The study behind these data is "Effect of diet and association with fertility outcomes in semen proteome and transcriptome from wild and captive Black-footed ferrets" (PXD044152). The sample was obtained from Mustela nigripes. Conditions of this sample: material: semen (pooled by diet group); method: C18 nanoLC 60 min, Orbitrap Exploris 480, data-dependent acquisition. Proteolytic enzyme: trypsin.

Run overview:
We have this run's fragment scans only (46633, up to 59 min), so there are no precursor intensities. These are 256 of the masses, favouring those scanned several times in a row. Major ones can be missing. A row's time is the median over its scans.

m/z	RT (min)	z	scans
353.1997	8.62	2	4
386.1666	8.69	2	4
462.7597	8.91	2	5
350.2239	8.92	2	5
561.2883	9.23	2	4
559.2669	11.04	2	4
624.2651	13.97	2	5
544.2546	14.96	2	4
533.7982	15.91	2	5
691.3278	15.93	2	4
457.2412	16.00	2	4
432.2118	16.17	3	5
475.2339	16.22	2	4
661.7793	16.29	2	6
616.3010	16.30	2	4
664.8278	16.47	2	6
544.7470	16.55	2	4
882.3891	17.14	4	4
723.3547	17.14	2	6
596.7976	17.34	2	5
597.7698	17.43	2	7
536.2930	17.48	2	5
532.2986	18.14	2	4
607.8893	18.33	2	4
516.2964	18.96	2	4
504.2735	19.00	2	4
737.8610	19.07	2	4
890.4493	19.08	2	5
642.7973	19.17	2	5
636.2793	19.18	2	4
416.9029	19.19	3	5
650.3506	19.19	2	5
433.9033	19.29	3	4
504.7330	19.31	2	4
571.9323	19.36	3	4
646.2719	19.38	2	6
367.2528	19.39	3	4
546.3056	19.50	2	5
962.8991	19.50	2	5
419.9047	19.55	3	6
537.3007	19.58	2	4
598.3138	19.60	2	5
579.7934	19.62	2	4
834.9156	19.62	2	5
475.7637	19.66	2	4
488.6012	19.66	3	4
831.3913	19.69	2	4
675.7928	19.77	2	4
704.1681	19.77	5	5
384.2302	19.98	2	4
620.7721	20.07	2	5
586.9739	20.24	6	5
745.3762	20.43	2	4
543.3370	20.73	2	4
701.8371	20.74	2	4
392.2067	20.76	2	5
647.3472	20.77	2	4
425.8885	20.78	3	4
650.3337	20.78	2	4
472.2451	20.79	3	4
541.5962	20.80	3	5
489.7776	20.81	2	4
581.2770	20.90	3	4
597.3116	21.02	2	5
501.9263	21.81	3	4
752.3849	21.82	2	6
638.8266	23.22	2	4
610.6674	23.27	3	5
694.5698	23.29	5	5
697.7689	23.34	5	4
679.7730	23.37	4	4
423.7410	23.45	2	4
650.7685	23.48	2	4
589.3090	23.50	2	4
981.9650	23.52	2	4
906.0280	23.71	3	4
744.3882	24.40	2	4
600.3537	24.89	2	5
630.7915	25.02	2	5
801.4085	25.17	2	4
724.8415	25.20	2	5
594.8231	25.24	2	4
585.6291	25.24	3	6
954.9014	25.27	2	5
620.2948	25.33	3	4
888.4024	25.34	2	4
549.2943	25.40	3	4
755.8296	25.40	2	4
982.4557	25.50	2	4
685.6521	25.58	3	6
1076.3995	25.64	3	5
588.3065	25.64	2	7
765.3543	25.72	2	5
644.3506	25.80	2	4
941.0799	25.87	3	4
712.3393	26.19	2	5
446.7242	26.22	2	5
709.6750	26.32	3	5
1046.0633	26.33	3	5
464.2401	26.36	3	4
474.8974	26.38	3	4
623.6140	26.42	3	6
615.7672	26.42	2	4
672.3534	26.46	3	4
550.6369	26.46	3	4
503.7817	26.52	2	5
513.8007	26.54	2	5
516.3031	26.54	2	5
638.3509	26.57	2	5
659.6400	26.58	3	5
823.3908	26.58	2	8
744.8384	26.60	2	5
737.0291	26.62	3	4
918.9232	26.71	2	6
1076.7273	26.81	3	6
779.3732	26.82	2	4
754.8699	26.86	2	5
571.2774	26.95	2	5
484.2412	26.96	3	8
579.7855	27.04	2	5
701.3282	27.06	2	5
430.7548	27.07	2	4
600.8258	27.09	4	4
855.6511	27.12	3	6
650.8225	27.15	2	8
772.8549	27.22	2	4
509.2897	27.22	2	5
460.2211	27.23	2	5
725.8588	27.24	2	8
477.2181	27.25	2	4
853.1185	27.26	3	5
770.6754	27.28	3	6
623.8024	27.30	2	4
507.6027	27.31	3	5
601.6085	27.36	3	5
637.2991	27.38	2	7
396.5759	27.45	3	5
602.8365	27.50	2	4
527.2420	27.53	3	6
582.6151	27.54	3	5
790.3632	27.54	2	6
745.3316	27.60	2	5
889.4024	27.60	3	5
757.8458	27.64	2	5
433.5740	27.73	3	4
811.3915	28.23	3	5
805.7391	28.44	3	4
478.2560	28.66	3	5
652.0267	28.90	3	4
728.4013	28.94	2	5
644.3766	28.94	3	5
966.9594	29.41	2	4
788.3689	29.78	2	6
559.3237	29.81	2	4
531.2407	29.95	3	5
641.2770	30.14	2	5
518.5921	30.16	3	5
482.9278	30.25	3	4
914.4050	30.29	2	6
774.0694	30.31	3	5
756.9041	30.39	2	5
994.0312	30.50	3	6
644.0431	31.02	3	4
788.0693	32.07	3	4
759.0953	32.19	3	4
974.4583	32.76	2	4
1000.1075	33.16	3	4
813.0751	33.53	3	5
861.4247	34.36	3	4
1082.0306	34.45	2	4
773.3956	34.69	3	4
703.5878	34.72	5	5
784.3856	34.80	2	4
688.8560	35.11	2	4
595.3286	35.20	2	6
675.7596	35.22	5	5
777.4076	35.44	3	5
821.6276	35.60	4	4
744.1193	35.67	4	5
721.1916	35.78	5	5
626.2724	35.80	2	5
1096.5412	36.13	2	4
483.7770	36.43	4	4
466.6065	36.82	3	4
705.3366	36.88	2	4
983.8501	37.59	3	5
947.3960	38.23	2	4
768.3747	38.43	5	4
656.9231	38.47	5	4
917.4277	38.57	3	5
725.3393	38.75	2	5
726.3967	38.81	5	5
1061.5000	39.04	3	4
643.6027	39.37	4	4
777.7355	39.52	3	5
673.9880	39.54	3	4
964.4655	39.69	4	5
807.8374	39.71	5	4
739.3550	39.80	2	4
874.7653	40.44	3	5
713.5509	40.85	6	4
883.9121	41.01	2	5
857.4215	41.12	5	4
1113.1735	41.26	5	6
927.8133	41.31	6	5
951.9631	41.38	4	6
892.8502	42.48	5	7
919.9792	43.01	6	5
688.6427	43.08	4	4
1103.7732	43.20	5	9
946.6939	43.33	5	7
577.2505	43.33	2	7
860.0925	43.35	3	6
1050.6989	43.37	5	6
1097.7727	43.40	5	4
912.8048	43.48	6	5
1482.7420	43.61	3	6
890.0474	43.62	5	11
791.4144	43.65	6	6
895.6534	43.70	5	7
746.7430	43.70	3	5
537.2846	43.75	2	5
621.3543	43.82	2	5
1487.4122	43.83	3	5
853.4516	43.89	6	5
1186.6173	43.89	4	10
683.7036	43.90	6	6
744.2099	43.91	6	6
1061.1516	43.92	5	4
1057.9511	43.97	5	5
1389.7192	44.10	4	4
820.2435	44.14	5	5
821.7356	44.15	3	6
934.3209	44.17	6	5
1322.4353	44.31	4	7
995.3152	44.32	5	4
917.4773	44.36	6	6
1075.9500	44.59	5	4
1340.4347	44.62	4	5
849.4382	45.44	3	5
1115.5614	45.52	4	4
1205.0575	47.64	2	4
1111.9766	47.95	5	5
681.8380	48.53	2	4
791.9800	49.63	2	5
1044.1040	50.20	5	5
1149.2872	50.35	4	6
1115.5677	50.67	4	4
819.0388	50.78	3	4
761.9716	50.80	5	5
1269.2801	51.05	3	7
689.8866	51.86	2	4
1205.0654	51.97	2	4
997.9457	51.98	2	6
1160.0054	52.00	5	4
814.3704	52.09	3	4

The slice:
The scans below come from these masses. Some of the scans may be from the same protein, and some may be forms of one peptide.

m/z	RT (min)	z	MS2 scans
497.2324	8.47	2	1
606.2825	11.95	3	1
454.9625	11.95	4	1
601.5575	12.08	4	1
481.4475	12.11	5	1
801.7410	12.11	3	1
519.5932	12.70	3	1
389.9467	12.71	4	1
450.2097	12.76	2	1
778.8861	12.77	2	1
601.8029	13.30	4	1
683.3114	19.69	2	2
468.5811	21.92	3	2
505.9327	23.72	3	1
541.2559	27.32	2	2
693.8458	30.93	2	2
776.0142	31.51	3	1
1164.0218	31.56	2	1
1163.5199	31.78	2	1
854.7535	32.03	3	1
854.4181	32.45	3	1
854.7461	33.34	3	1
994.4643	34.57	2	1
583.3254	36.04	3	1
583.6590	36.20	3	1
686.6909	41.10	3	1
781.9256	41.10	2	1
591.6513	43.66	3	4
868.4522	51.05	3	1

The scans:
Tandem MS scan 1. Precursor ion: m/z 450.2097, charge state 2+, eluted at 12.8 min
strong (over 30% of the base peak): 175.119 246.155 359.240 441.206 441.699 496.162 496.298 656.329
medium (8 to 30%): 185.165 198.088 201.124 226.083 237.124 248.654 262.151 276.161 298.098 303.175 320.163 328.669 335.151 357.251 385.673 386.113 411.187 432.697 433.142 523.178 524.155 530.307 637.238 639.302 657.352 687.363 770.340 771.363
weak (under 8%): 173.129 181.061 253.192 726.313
Ranking:
  QDC(cam)HLAR: very strong
Fragment ions:
y1: 175.119
b2-18: 226.083
y2: 246.155
y4^2: 248.654
C(cam)H internal: 298.098
y5^2: 328.669
y3: 359.240
b3-18: 386.113
precursor-18^2: 441.206
precursor-17^2: 441.699
y4: 496.298
b4-18: 523.178
b4-17: 524.155
b5-17: 637.238
y5-17: 639.302
y5: 656.329
y6: 771.363

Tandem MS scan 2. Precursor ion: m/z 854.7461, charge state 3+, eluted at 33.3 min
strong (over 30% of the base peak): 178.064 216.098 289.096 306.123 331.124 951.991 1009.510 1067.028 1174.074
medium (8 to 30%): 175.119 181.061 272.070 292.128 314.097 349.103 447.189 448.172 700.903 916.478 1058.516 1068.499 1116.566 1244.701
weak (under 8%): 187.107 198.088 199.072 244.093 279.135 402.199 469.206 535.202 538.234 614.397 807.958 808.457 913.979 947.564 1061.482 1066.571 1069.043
Ranking:
  SQDVN(deam)DAGC(cam)VDRPAEGYLAVAVVR: very strong
Fragment ions:
y1: 175.119
b2-18: 198.088
b2-17: 199.072
b2: 216.098
QD internal: 244.093
AGC(cam) internal: 289.096
b3-17: 314.097
b3: 331.124
y6: 614.397
y13^2: 700.903
y15^2: 807.958
y15^2+i: 808.457
y17^2: 916.478
y9: 947.564
y18^2: 951.991
y19^2: 1009.510
y20-17^2: 1058.516
y20^2: 1067.028
y21^2: 1116.566
y22^2: 1174.074
y12: 1244.701

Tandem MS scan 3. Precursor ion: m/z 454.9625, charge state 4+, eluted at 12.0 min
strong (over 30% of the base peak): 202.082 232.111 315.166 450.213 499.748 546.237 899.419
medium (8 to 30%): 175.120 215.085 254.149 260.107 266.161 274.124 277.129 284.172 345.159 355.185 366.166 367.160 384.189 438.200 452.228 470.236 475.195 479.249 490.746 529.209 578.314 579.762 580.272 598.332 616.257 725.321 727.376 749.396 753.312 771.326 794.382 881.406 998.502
Ranking:
  SNLC(cam)ALC(cam)VGDEKGEHK: very strong
Fragment ions:
b2: 202.082
C(cam)V-28 internal: 232.111
C(cam)V internal: 260.107
y2-18: 266.161
LC(cam) internal: 274.124
y2: 284.172
b3: 315.166
LC(cam)A internal: 345.159
y6-18^2: 355.185
y8^2: 450.213
y4-18: 452.228
y4: 470.236
b4: 475.195
y9-18^2: 490.746
y9^2: 499.748
b5-17: 529.209
b5: 546.237
y10^2: 579.762
y5: 598.332
y6: 727.376
y8-18: 881.406
y8: 899.419
y9: 998.502

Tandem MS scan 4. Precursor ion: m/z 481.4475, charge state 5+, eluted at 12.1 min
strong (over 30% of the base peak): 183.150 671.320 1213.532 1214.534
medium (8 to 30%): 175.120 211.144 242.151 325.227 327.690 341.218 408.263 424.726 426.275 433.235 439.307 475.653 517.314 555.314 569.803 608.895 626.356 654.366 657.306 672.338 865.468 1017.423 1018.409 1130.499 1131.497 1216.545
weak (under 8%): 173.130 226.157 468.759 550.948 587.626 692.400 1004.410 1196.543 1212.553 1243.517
Ranking:
  KPVTEAQTC(cam)HLAMAPNHGVVSR: very strong
Fragment ions:
y1: 175.120
b2: 226.157
b3: 325.227
y6^2: 327.690
b4-18: 408.263
y8-17^2: 424.726
b4: 426.275
y8^2: 433.235
y9^2: 468.759
y5: 517.314
b5: 555.314
y11^2: 569.803
b6: 626.356
y6: 654.366
y8: 865.468

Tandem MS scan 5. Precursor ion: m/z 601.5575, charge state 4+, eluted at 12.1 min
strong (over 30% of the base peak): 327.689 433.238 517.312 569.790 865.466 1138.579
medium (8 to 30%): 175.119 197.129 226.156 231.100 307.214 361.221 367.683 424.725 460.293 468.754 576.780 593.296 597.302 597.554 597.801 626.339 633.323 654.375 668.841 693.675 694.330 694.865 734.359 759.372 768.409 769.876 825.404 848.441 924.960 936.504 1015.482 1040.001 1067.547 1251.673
The same neutral mass as scan 4, at another charge and at about the same time. The peaks in common include scan 4's y1, y5, y6, y6^2, y8, y8^2, y9^2 and y11^2.
Ranking:
  KPVTEAQTC(cam)HLAMAPNHGVVSR: very strong
Fragment ions:
y1: 175.119
PV internal: 197.129
b2: 226.156
TE internal: 231.100
b3-18: 307.214
y6^2: 327.689
y3: 361.221
y8-17^2: 424.725
y8^2: 433.238
y4: 460.293
y9^2: 468.754
y5: 517.312
y11^2: 569.790
b10^2: 576.780
y16^3: 593.296
precursor-17^4: 597.302
precursor-17^4+i: 597.554
precursor-17^4+2i: 597.801
b11^2: 633.323
y6: 654.375
b12^2: 668.841
y19^3: 693.675
y13^2: 694.865
b13^2: 734.359
y7: 768.409
b14^2: 769.876
y15^2: 825.404
y8-17: 848.441
y8: 865.466
y17^2: 924.960
y9: 936.504
b9: 1015.482
y19^2: 1040.001
y10: 1067.547
y11: 1138.579
y12: 1251.673

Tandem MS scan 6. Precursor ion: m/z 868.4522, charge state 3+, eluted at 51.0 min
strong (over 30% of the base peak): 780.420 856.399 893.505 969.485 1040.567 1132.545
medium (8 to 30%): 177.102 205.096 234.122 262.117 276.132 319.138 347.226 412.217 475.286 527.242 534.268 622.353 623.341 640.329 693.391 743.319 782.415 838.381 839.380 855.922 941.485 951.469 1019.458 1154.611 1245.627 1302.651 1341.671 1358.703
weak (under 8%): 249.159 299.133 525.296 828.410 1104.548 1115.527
Ranking:
  IPSNIDSELYLGFNFISAFQSLK: very strong
Fragment ions:
GF-28 internal: 177.102
GF internal: 205.096
FN-28 internal: 234.122
FN internal: 262.117
FQ internal: 276.132
PSN internal: 299.133
GFN internal: 319.138
y3: 347.226
b4: 412.217
y4: 475.286
b5: 525.296
PSNID internal: 527.242
y5: 622.353
b6: 640.329
y6: 693.391
y7: 780.420
a8: 828.410
b8-17: 839.380
b8: 856.399
y8: 893.505
a9: 941.485
b9-18: 951.469
b9: 969.485
y9: 1040.567
a10: 1104.548
b10-17: 1115.527
b10: 1132.545
y10: 1154.611
b11: 1245.627
b12: 1302.651
y12-17: 1341.671
y12: 1358.703

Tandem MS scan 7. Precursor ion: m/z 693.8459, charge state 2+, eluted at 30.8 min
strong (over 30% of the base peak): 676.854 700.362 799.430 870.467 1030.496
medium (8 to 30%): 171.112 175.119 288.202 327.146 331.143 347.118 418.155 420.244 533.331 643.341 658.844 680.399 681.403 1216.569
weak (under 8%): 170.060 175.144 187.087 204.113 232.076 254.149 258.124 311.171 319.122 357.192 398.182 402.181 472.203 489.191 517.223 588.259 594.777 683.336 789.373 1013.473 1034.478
Ranking:
  VAWC(cam)AVGPEELR: very strong
Fragment ions:
b2: 171.112
y1: 175.119
C(cam)A internal: 232.076
VGP internal: 254.149
AW internal: 258.124
y2: 288.202
WC(cam)-28 internal: 319.122
C(cam)AV internal: 331.143
WC(cam) internal: 347.118
b3: 357.192
AWC(cam) internal: 418.155
AWC(cam)A internal: 489.191
b4: 517.223
b5: 588.259
y5: 643.341
y6-17: 683.336
y6: 700.362
y7: 799.430
y8: 870.467
y9-17: 1013.473
y9: 1030.496
y10: 1216.569

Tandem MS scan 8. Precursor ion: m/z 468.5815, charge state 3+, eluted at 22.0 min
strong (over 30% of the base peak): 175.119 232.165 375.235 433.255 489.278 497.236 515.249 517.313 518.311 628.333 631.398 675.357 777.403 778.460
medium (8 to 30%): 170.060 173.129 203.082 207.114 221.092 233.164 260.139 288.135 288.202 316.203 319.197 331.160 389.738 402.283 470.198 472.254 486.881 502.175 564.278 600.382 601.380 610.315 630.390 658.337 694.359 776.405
Ranking:
  KSDPSLTWNSLR: very strong
Fragment ions:
y1: 175.119
TW-28 internal: 260.139
TW internal: 288.135
y2: 288.202
b3: 331.160
y3: 375.235
y4-17: 472.254
y4: 489.278
b5-18: 497.236
b5: 515.249
b6-18: 610.315
b6: 628.333
y5-17: 658.337
y5: 675.357
y6: 776.405

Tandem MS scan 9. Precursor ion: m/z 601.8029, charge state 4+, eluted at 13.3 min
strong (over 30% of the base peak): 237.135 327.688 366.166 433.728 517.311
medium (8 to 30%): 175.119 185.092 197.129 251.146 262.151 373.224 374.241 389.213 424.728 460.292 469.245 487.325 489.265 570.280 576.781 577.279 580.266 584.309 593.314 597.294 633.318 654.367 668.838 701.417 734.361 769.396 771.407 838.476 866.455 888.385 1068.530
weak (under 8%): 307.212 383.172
Compared with scan 4, the neutral mass is about 0.98 Da heavier. Recurring here: scan 4's y1, y5, y6 and y6^2. Moved by the same mass, divided by the ion's charge: scan 4's y8 to 866.455, y8^2 to 433.728, y9^2 to 469.245, y11^2 to 570.280.
Ranking:
  KPVTEAQTC(cam)HLAMAPN(deam)HGVVSR: very strong
Fragment ions:
y1: 175.119
PV internal: 197.129
y2: 262.151
b3-18: 307.212
y6^2: 327.688
y8-18^2: 424.728
y8^2: 433.728
y4: 460.292
y9^2: 469.245
y5: 517.311
y11^2: 570.280
b10^2: 576.781
b10^2+i: 577.279
precursor-18^4: 597.294
b11^2: 633.318
y6: 654.367
b12^2: 668.838
b13^2: 734.361
y7: 769.396
y8: 866.455
y10: 1068.530

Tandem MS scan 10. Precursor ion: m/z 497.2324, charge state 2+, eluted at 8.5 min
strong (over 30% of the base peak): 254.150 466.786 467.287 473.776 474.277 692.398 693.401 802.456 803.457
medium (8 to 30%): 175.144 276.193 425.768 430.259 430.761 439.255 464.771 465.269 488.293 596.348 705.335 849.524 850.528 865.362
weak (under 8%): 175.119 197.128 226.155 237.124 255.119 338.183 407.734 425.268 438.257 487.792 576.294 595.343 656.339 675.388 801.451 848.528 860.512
Ranking:
  KC(cam)EQWSR: moderate
Fragment ions:
y1: 175.119
y4: 576.294
y5: 705.335
y6: 865.362

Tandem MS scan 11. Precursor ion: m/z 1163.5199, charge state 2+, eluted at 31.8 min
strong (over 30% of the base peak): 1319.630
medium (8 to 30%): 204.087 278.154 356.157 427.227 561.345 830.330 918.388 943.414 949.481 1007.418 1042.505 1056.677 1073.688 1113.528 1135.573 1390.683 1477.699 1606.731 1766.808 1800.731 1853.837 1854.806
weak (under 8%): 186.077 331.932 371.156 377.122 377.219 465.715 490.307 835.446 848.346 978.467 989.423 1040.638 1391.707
Ranking:
  ASGGTVSC(cam)ESAPSGEDC(cam)IALVMK: very strong
Fragment ions:
y2: 278.154
b5-18: 356.157
PSGE internal: 371.156
y3: 377.219
y4: 490.307
y5: 561.345
y17-18^2: 918.388
y8: 949.481
b11: 1007.418
y12: 1319.630
y13: 1390.683
y14: 1477.699
y15: 1606.731
y16: 1766.808
y17: 1853.837

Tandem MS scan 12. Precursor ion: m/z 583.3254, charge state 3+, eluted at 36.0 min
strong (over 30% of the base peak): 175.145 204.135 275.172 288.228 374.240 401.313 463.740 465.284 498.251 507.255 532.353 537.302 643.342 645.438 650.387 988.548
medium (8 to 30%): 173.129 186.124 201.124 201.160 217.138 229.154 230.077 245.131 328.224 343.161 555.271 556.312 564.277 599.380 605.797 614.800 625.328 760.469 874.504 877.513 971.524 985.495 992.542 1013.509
Ranking:
  GKADALSLDGGLIYVAGK: very strong
Fragment ions:
b2: 186.124
y2: 204.135
DGG internal: 230.077
y3: 275.172
LDGG internal: 343.161
y4: 374.240
y5: 537.302
b6: 556.312
b7-18: 625.328
b7: 643.342
y6: 650.387
y9: 877.513
b11: 985.495
y10: 992.542

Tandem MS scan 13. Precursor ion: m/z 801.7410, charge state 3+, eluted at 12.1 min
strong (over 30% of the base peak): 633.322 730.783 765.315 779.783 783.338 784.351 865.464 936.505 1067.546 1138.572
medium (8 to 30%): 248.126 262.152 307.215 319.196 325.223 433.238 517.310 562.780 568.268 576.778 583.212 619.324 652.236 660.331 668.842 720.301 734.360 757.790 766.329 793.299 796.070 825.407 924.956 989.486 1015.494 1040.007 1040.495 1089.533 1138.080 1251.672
Same neutral mass as scan 4, in a different charge state and at about the same time. Shared peaks include scan 4's b3, y5, y8 and y8^2.
Ranking:
  KPVTEAQTC(cam)HLAMAPNHGVVSR: very strong
Fragment ions:
y2: 262.152
b3-18: 307.215
b3: 325.223
y8^2: 433.238
y5: 517.310
b10-17^2: 568.268
b10^2: 576.778
b11^2: 633.322
b12-17^2: 660.331
b12^2: 668.842
b13^2: 734.360
precursor-17^3: 796.070
y15^2: 825.407
y8: 865.464
y17^2: 924.956
y9: 936.505
y18^2: 989.486
b9: 1015.494
y19^2: 1040.007
y10: 1067.546
y20^2: 1089.533
y11: 1138.572
y12: 1251.672

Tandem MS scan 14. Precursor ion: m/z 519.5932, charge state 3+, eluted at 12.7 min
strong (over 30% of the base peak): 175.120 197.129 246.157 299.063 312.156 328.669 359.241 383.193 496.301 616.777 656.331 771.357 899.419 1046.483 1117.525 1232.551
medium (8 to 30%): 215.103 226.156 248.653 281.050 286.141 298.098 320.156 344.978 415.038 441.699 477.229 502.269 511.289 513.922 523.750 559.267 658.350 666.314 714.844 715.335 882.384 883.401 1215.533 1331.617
Compared with scan 1, this peptide measures about 657.35 Da heavier. Shared peaks include scan 1's y1, y2, y3, y4, y4^2, y5, y5^2 and y6.
Ranking:
  KPVDAFQDC(cam)HLAR: very strong
Fragment ions:
y1: 175.120
PV internal: 197.129
VD internal: 215.103
b2: 226.156
y2: 246.157
y4^2: 248.653
VDA internal: 286.141
C(cam)H internal: 298.098
PVD internal: 312.156
y5-17^2: 320.156
y5^2: 328.669
y3: 359.241
PVDA internal: 383.193
y7-17^2: 441.699
y4: 496.301
b5: 511.289
precursor-17^3: 513.922
y8^2: 523.750
y9^2: 559.267
y10^2: 616.777
y5: 656.331
y11^2: 666.314
y12^2: 714.844
y6: 771.357
y7-17: 882.384
y7: 899.419
y8: 1046.483
y9: 1117.525
y10-17: 1215.533
y10: 1232.551
y11: 1331.617

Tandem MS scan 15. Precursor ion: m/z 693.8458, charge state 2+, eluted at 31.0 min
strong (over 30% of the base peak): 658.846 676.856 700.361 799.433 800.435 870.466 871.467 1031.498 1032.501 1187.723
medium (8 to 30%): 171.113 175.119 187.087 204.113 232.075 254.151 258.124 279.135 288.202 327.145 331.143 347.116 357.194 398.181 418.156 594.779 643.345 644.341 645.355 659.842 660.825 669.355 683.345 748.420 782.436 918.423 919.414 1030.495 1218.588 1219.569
Same precursor as scan 7 and at about the same time. The peaks in common include that scan's b3, y1, y2, y5, y6, y7, y8 and y9.
Ranking:
  VAWC(cam)AVGPEELR: very strong
Fragment ions:
b2: 171.113
y1: 175.119
VGP internal: 254.151
y2: 288.202
C(cam)AV internal: 331.143
b3: 357.194
AWC(cam) internal: 418.156
y5: 643.345
y6-17: 683.345
y6: 700.361
y7: 799.433
y8: 870.466
y9: 1030.495

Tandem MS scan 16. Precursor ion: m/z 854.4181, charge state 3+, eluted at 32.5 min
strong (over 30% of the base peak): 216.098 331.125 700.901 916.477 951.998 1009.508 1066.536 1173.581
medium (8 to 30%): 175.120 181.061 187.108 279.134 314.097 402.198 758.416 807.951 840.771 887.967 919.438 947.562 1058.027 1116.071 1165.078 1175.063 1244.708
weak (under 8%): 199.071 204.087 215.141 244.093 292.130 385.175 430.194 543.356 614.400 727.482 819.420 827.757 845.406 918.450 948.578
Against scan 2, this peptide measures about 0.98 Da lighter. Recurring here: that scan's y6, y9, y12, y13^2, y15^2, y17^2, y18^2 and y19^2. Moved by the same mass, divided by the ion's charge: scan 2's y20^2 to 1066.536, y21^2 to 1116.071, y22^2 to 1173.581.
Ranking:
  SQDVNDAGC(cam)VDRPAEGYLAVAVVR: very strong
Fragment ions:
y1: 175.120
b2-17: 199.071
b2: 216.098
QD internal: 244.093
b3-17: 314.097
b3: 331.125
a4: 402.198
b4: 430.194
y5: 543.356
y6: 614.400
y13^2: 700.901
y7: 727.482
y14^2: 758.416
y15^2: 807.951
y16^2: 887.967
y17^2: 916.477
y9: 947.562
y18^2: 951.998
y19^2: 1009.508
y20-17^2: 1058.027
y20^2: 1066.536
y21^2: 1116.071
y22-17^2: 1165.078
y22^2: 1173.581
y12: 1244.708

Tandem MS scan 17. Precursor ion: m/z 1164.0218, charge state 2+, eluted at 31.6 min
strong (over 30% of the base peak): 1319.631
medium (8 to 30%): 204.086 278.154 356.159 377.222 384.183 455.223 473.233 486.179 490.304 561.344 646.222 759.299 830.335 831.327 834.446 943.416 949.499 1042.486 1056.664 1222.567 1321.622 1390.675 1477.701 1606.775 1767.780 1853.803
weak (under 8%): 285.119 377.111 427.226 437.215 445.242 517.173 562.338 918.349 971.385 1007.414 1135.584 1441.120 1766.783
Ranking:
  ASGGTVSC(cam)ESAPSGEDC(cam)IALVMK with an M+1 precursor: very strong
Fragment ions:
y2: 278.154
b5-18: 356.159
SC(cam)E internal: 377.111
y3: 377.222
a6: 445.242
b6-18: 455.223
b6: 473.233
y4: 490.304
y5: 561.344
b9-18: 831.327
y7: 834.446
b10-18: 918.349
y8: 949.499
b11: 1007.414
y11: 1222.567
y12: 1319.631
y13: 1390.675
y14: 1477.701
y15: 1606.775
y16: 1766.783
y16+i: 1767.780
y17: 1853.803

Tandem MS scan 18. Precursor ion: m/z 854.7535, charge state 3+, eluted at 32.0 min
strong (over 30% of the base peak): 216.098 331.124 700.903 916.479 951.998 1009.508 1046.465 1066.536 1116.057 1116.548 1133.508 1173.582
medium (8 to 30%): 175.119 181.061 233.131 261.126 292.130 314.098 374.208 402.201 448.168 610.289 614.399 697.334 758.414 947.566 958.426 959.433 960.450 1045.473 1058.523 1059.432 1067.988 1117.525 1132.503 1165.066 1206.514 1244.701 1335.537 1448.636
Ranking:
  SQDVNDAGC(cam)VDRPAEGYLAVAVVR with an M+1 precursor: very strong
Fragment ions:
y1: 175.119
b2: 216.098
b3-17: 314.098
b3: 331.124
y6: 614.399
y13^2: 700.903
y14^2: 758.414
y17^2: 916.479
y9: 947.566
y18^2: 951.998
y19^2: 1009.508
y20^2: 1066.536
y21^2: 1116.057
y22-17^2: 1165.066
y22^2: 1173.582
y12: 1244.701

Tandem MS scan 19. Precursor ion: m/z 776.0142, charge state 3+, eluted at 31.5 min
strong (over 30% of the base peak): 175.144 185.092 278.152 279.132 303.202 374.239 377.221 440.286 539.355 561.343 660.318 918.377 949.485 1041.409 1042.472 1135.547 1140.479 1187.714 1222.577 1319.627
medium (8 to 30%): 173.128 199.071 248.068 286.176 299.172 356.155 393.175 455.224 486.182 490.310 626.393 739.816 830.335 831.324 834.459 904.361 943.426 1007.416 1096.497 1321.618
Same neutral mass as scan 11, in a different charge state and at about the same time. The peaks in common include that scan's b11, y2, y3, y4, y5, y8 and y12.
Ranking:
  ASGGTVSC(cam)ESAPSGEDC(cam)IALVMK: strong
Fragment ions:
PS internal: 185.092
SC(cam) internal: 248.068
y2: 278.152
b5-18: 356.155
y3: 377.221
b6-18: 455.224
PSGED internal: 486.182
y4: 490.310
y5: 561.343
y12^2: 660.318
b9-18: 831.324
y7: 834.459
y8: 949.485
b11: 1007.416
y10: 1135.547
y11: 1222.577
y12: 1319.627

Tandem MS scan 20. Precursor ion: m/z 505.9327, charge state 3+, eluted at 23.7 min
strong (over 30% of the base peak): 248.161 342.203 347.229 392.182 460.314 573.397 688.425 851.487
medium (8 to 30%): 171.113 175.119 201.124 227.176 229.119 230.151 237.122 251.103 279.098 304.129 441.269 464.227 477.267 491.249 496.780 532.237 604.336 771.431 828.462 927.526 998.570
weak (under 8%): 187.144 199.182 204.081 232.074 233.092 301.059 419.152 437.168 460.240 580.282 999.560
Ranking:
  VAWC(cam)AVGPEELRK with an M+1 precursor: moderate
Fragment ions:
b2: 171.113
y6: 771.431
y7: 828.462
y8: 927.526
y9: 998.570

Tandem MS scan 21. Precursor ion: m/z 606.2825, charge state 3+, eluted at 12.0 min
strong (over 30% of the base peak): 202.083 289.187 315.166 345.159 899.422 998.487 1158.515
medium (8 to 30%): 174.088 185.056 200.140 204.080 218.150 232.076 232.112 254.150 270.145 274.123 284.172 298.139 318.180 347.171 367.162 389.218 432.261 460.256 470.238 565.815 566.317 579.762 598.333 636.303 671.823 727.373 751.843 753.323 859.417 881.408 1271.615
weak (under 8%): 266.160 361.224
Same neutral mass as scan 3, in a different charge state and at about the same time. Shared peaks include that scan's b3, y2, y4, y5, y6, y8, y9 and y10^2.
Ranking:
  SNLC(cam)ALC(cam)VGDEKGEHK: very strong
Fragment ions:
a2: 174.088
b2-17: 185.056
b2: 202.083
C(cam)A-28 internal: 204.080
C(cam)A internal: 232.076
y2-18: 266.160
LC(cam) internal: 274.123
y2: 284.172
b3-17: 298.139
b3: 315.166
LC(cam)A internal: 345.159
y4: 470.238
y10^2: 579.762
y5: 598.333
y11^2: 636.303
y12^2: 671.823
y6: 727.373
y13^2: 751.843
y8-18: 881.408
y8: 899.422
y9: 998.487
y10: 1158.515
y11: 1271.615

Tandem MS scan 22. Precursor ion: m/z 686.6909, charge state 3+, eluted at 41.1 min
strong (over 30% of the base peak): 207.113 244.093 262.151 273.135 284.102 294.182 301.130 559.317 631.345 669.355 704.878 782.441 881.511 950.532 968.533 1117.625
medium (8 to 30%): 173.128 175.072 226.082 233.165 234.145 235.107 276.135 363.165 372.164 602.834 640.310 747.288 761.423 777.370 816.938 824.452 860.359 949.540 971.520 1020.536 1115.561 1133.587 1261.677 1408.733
Ranking:
  SSSFQLFGSPAGEKDLLFK: strong
Fragment ions:
b2: 175.072
b3-18: 244.093
y2: 294.182
SFQ internal: 363.165
y10^2: 559.317
y11^2: 602.834
y12^2: 631.345
y13^2: 704.878
y14^2: 761.423
y15-17^2: 816.938
y8: 949.540
y10: 1117.625
y12: 1261.677

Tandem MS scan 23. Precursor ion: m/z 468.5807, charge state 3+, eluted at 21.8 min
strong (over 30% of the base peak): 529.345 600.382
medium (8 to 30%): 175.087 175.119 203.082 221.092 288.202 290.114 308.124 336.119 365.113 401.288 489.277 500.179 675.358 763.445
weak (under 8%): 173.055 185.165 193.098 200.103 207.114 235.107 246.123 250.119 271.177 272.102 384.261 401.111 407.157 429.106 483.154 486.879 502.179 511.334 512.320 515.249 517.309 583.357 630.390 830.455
Same precursor as scan 8 and at about the same time. Recurring here: scan 8's b5, y1, y2, y4 and y5.
Ranking:
  KSDPSLTWNSLR: strong
Fragment ions:
y1: 175.119
y2-17: 271.177
y2: 288.202
y4: 489.277
b5: 515.249
y5: 675.358
Looks chimeric with: DGYAQILR [z=2] - b2 173.055, b3 336.119, y3 401.288, b4 407.157, y4 529.345, y5 600.382, y6 763.445

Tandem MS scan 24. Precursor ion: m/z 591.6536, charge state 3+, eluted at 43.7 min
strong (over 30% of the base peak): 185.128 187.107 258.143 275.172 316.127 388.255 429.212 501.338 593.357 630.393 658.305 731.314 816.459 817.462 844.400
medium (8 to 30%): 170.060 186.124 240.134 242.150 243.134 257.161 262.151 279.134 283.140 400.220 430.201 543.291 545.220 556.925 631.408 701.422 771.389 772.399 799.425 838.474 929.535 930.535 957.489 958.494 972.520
Ranking:
  SVDGKEDLIWELLQK: very strong
Fragment ions:
GK internal: 186.124
b2: 187.107
LQ internal: 242.150
EL internal: 243.134
y2-18: 257.161
y2-17: 258.143
y2: 275.172
WE internal: 316.127
y3: 388.255
y6-17^2: 400.220
IWE internal: 429.212
y4: 501.338
b7: 731.314
y6-17: 799.425
y6: 816.459
b8: 844.400
y7: 929.535
b9: 957.489
b9+i: 958.494

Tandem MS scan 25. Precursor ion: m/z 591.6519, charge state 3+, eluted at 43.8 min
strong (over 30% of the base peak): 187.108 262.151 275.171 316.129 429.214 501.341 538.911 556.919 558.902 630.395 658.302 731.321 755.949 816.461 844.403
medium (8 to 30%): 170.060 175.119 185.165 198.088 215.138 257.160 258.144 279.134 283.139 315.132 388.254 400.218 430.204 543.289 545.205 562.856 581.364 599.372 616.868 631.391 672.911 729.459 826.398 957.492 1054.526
The same precursor as scan 24 and at about the same time. Shared peaks include that scan's b2, b7, b8, b9, y2, y3, y4 and y6.
Ranking:
  SVDGKEDLIWELLQK: very strong
Fragment ions:
b2: 187.108
y2-18: 257.160
y2-17: 258.144
y2: 275.171
y3: 388.254
y6-17^2: 400.218
IWE internal: 429.214
y4: 501.341
b7: 731.321
y6: 816.461
b8-18: 826.398
b8: 844.403
b9: 957.492

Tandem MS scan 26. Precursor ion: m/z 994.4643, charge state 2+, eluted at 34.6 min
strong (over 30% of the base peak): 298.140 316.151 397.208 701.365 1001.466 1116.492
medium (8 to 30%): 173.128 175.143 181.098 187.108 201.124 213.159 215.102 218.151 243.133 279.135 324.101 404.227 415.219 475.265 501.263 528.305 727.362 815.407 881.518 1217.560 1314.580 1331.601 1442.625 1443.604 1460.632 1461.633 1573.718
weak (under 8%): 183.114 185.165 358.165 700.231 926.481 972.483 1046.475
Ranking:
  DVTVLENTN(deam)GENPEAWAK: very strong
Fragment ions:
VL-28 internal: 185.165
a2: 187.108
y2-17: 201.124
VL internal: 213.159
b2: 215.102
y2: 218.151
LE internal: 243.133
b3-18: 298.140
b3: 316.151
b4-18: 397.208
y3: 404.227
b4: 415.219
y4: 475.265
b5: 528.305
y6: 701.365
y7: 815.407
y9: 1001.466
y10: 1116.492
y11: 1217.560
y12-17: 1314.580
y12: 1331.601
y13-18: 1442.625
y13-17: 1443.604
y13: 1460.632
y13+i: 1461.633
y14: 1573.718

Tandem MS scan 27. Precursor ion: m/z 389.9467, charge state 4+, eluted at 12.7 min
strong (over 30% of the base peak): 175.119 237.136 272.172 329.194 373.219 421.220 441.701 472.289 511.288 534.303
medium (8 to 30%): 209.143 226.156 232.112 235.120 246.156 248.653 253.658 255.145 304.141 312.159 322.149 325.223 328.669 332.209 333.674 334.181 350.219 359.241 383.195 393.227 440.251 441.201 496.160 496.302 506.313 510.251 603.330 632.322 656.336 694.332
Same neutral mass as scan 14, in a different charge state and at about the same time. Recurring here: that scan's b5, y1, y2, y3, y4, y4^2, y5 and y5^2.
Ranking:
  KPVDAFQDC(cam)HLAR: very strong
Fragment ions:
y1: 175.119
b2: 226.156
y2: 246.156
y4^2: 248.653
PVD internal: 312.159
b3: 325.223
y5^2: 328.669
y3: 359.241
PVDA internal: 383.195
b4: 440.251
y7-17^2: 441.701
y4: 496.302
b5: 511.288
y5: 656.336
Looks chimeric with: SPHVLC(cam)VTPR [z=3] - y2 272.172, b3 322.149, y3 373.219, b4 421.220, y4 472.289, b5 534.303, y5 632.322, b6 694.332

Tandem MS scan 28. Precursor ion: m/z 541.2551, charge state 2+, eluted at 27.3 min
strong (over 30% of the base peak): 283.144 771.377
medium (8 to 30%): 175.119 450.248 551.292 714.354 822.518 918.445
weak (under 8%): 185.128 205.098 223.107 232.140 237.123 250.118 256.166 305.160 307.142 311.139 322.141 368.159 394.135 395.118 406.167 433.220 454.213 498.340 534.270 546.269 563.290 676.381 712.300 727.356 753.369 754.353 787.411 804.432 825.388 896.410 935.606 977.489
Ranking:
  YFGYTGAFR: strong
Fragment ions:
y1: 175.119
FG internal: 205.098
a2: 283.144
y2-17: 305.160
b2: 311.139
GYT internal: 322.141
b3: 368.159
y4-17: 433.220
y4: 450.248
y5-17: 534.270
y5: 551.292
y6: 714.354
y7-18: 753.369
y7-17: 754.353
y7: 771.377
y8: 918.445

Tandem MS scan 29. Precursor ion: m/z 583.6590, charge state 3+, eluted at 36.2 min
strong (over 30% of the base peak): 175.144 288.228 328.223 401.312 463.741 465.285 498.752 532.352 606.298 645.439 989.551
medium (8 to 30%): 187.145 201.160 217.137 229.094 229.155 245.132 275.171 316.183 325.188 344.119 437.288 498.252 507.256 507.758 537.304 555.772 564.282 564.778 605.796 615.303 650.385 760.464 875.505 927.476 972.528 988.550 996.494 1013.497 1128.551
Ranking:
  GKADALSLDGGLIYVAGK with an M+1 precursor: weak
Fragment ions:
y3: 275.171
y5: 537.304
y6: 650.385

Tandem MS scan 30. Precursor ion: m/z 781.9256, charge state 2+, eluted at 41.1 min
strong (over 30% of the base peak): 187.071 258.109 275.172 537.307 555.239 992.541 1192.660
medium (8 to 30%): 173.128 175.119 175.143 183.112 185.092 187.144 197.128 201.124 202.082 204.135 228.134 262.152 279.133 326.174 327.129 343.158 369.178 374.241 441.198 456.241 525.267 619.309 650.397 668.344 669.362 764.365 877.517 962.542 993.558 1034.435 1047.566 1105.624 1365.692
Relative to scan 12, the neutral mass is about 185.12 Da lighter. Shared peaks include scan 12's y2, y3, y4, y5, y6, y9 and y10.
Ranking:
  ADALSLDGGLIYVAGK: very strong
Fragment ions:
LS-28 internal: 173.128
LS-18 internal: 183.112
b2: 187.071
LS internal: 201.124
y2: 204.135
GGL internal: 228.134
b3: 258.109
y3: 275.172
y4: 374.241
y5: 537.307
y6: 650.397
y9: 877.517
y10: 992.541
y11: 1105.624
y12: 1192.660

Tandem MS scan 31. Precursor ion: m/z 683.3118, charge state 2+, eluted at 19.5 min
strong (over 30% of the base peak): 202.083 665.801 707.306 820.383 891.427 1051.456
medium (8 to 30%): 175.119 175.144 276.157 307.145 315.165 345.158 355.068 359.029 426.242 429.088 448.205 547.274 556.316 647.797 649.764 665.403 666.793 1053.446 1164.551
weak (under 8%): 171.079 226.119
Relative to scan 3, this peptide measures about 451.21 Da lighter. The peaks in common include that scan's b2 and b3. Moved by the same mass: scan 3's y6 to 276.157 (y2 here), y8 to 448.205 (y4 here).
Ranking:
  SNLC(cam)ALC(cam)VGDEK: very strong
Fragment ions:
b2: 202.083
y2: 276.157
b3: 315.165
LC(cam)A internal: 345.158
y4: 448.205
y5: 547.274
y6: 707.306
y7: 820.383
y8: 891.427
y9: 1051.456
y10: 1164.551

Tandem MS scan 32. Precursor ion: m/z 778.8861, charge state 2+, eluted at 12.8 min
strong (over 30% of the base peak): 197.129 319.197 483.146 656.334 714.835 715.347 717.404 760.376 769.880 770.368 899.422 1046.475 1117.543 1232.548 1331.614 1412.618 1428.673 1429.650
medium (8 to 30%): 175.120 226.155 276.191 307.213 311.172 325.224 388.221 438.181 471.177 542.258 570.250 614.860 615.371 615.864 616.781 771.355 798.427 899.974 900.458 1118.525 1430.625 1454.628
Same neutral mass as scan 27, in a different charge state and at about the same time. Recurring here: that scan's b2, b3, y1 and y5.
Ranking:
  KPVDAFQDC(cam)HLAR: very strong
Fragment ions:
y1: 175.120
PV internal: 197.129
b2: 226.155
b3-18: 307.213
b3: 325.224
y10^2: 616.781
y5: 656.334
y12^2: 714.835
precursor-18^2: 769.880
precursor-17^2: 770.368
y6: 771.355
y7: 899.422
y8: 1046.475
y9: 1117.543
y10: 1232.548
y11: 1331.614
y12: 1428.673

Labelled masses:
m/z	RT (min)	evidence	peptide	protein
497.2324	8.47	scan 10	KC(cam)EQWSR (uncertain)	LTF, if the peptide is right
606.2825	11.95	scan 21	SNLC(cam)ALC(cam)VGDEKGEHK	LTF
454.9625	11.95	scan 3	SNLC(cam)ALC(cam)VGDEKGEHK	LTF
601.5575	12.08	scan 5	KPVTEAQTC(cam)HLAMAPNHGVVSR	LTF
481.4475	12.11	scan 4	KPVTEAQTC(cam)HLAMAPNHGVVSR	LTF
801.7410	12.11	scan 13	KPVTEAQTC(cam)HLAMAPNHGVVSR	LTF
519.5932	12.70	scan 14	KPVDAFQDC(cam)HLAR	LTF
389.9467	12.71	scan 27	KPVDAFQDC(cam)HLAR	LTF
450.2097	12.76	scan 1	QDC(cam)HLAR	LTF
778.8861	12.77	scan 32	KPVDAFQDC(cam)HLAR	LTF
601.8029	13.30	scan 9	KPVTEAQTC(cam)HLAMAPN(deam)HGVVSR	LTF
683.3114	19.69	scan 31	SNLC(cam)ALC(cam)VGDEK	LTF
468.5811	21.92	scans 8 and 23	KSDPSLTWNSLR	LTF
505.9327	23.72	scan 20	VAWC(cam)AVGPEELRK with an M+1 precursor (uncertain)	LTF, if the peptide is right
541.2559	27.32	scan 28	YFGYTGAFR	LTF
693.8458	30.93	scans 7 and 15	VAWC(cam)AVGPEELR	LTF
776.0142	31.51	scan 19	ASGGTVSC(cam)ESAPSGEDC(cam)IALVMK	LTF
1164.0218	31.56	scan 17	ASGGTVSC(cam)ESAPSGEDC(cam)IALVMK with an M+1 precursor	LTF
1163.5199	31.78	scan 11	ASGGTVSC(cam)ESAPSGEDC(cam)IALVMK	LTF
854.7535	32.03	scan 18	SQDVNDAGC(cam)VDRPAEGYLAVAVVR with an M+1 precursor	LTF
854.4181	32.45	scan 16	SQDVNDAGC(cam)VDRPAEGYLAVAVVR	LTF
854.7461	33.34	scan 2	SQDVN(deam)DAGC(cam)VDRPAEGYLAVAVVR	LTF
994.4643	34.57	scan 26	DVTVLENTN(deam)GENPEAWAK	LTF
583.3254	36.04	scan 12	GKADALSLDGGLIYVAGK	LTF
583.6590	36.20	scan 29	GKADALSLDGGLIYVAGK with an M+1 precursor (uncertain)	LTF, if the peptide is right
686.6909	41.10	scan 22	SSSFQLFGSPAGEKDLLFK	LTF
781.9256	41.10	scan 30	ADALSLDGGLIYVAGK	LTF
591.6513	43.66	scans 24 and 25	SVDGKEDLIWELLQK	LTF
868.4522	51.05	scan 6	IPSNIDSELYLGFNFISAFQSLK	LTF

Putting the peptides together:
- Scans 1, 2, 3, 4, 5, 6, 7, 8, 9, 11, 12, 13, 14, 15, 16, 17, 18, 19, 21, 22, 23, 24, 25, 26, 27, 28, 30, 31 and 32: 16 peptides of Lactotransferrin (LTF, A0A8U0S581, Mustela putorius). These scans cover residues 256-268, 278-292, 302-320, 329-351, 364-375, 383-423, 436-471, 518-533, 542-550, 564-581 and 598-619 of its 708 residues. Scans 10, 20 and 29 may belong here too.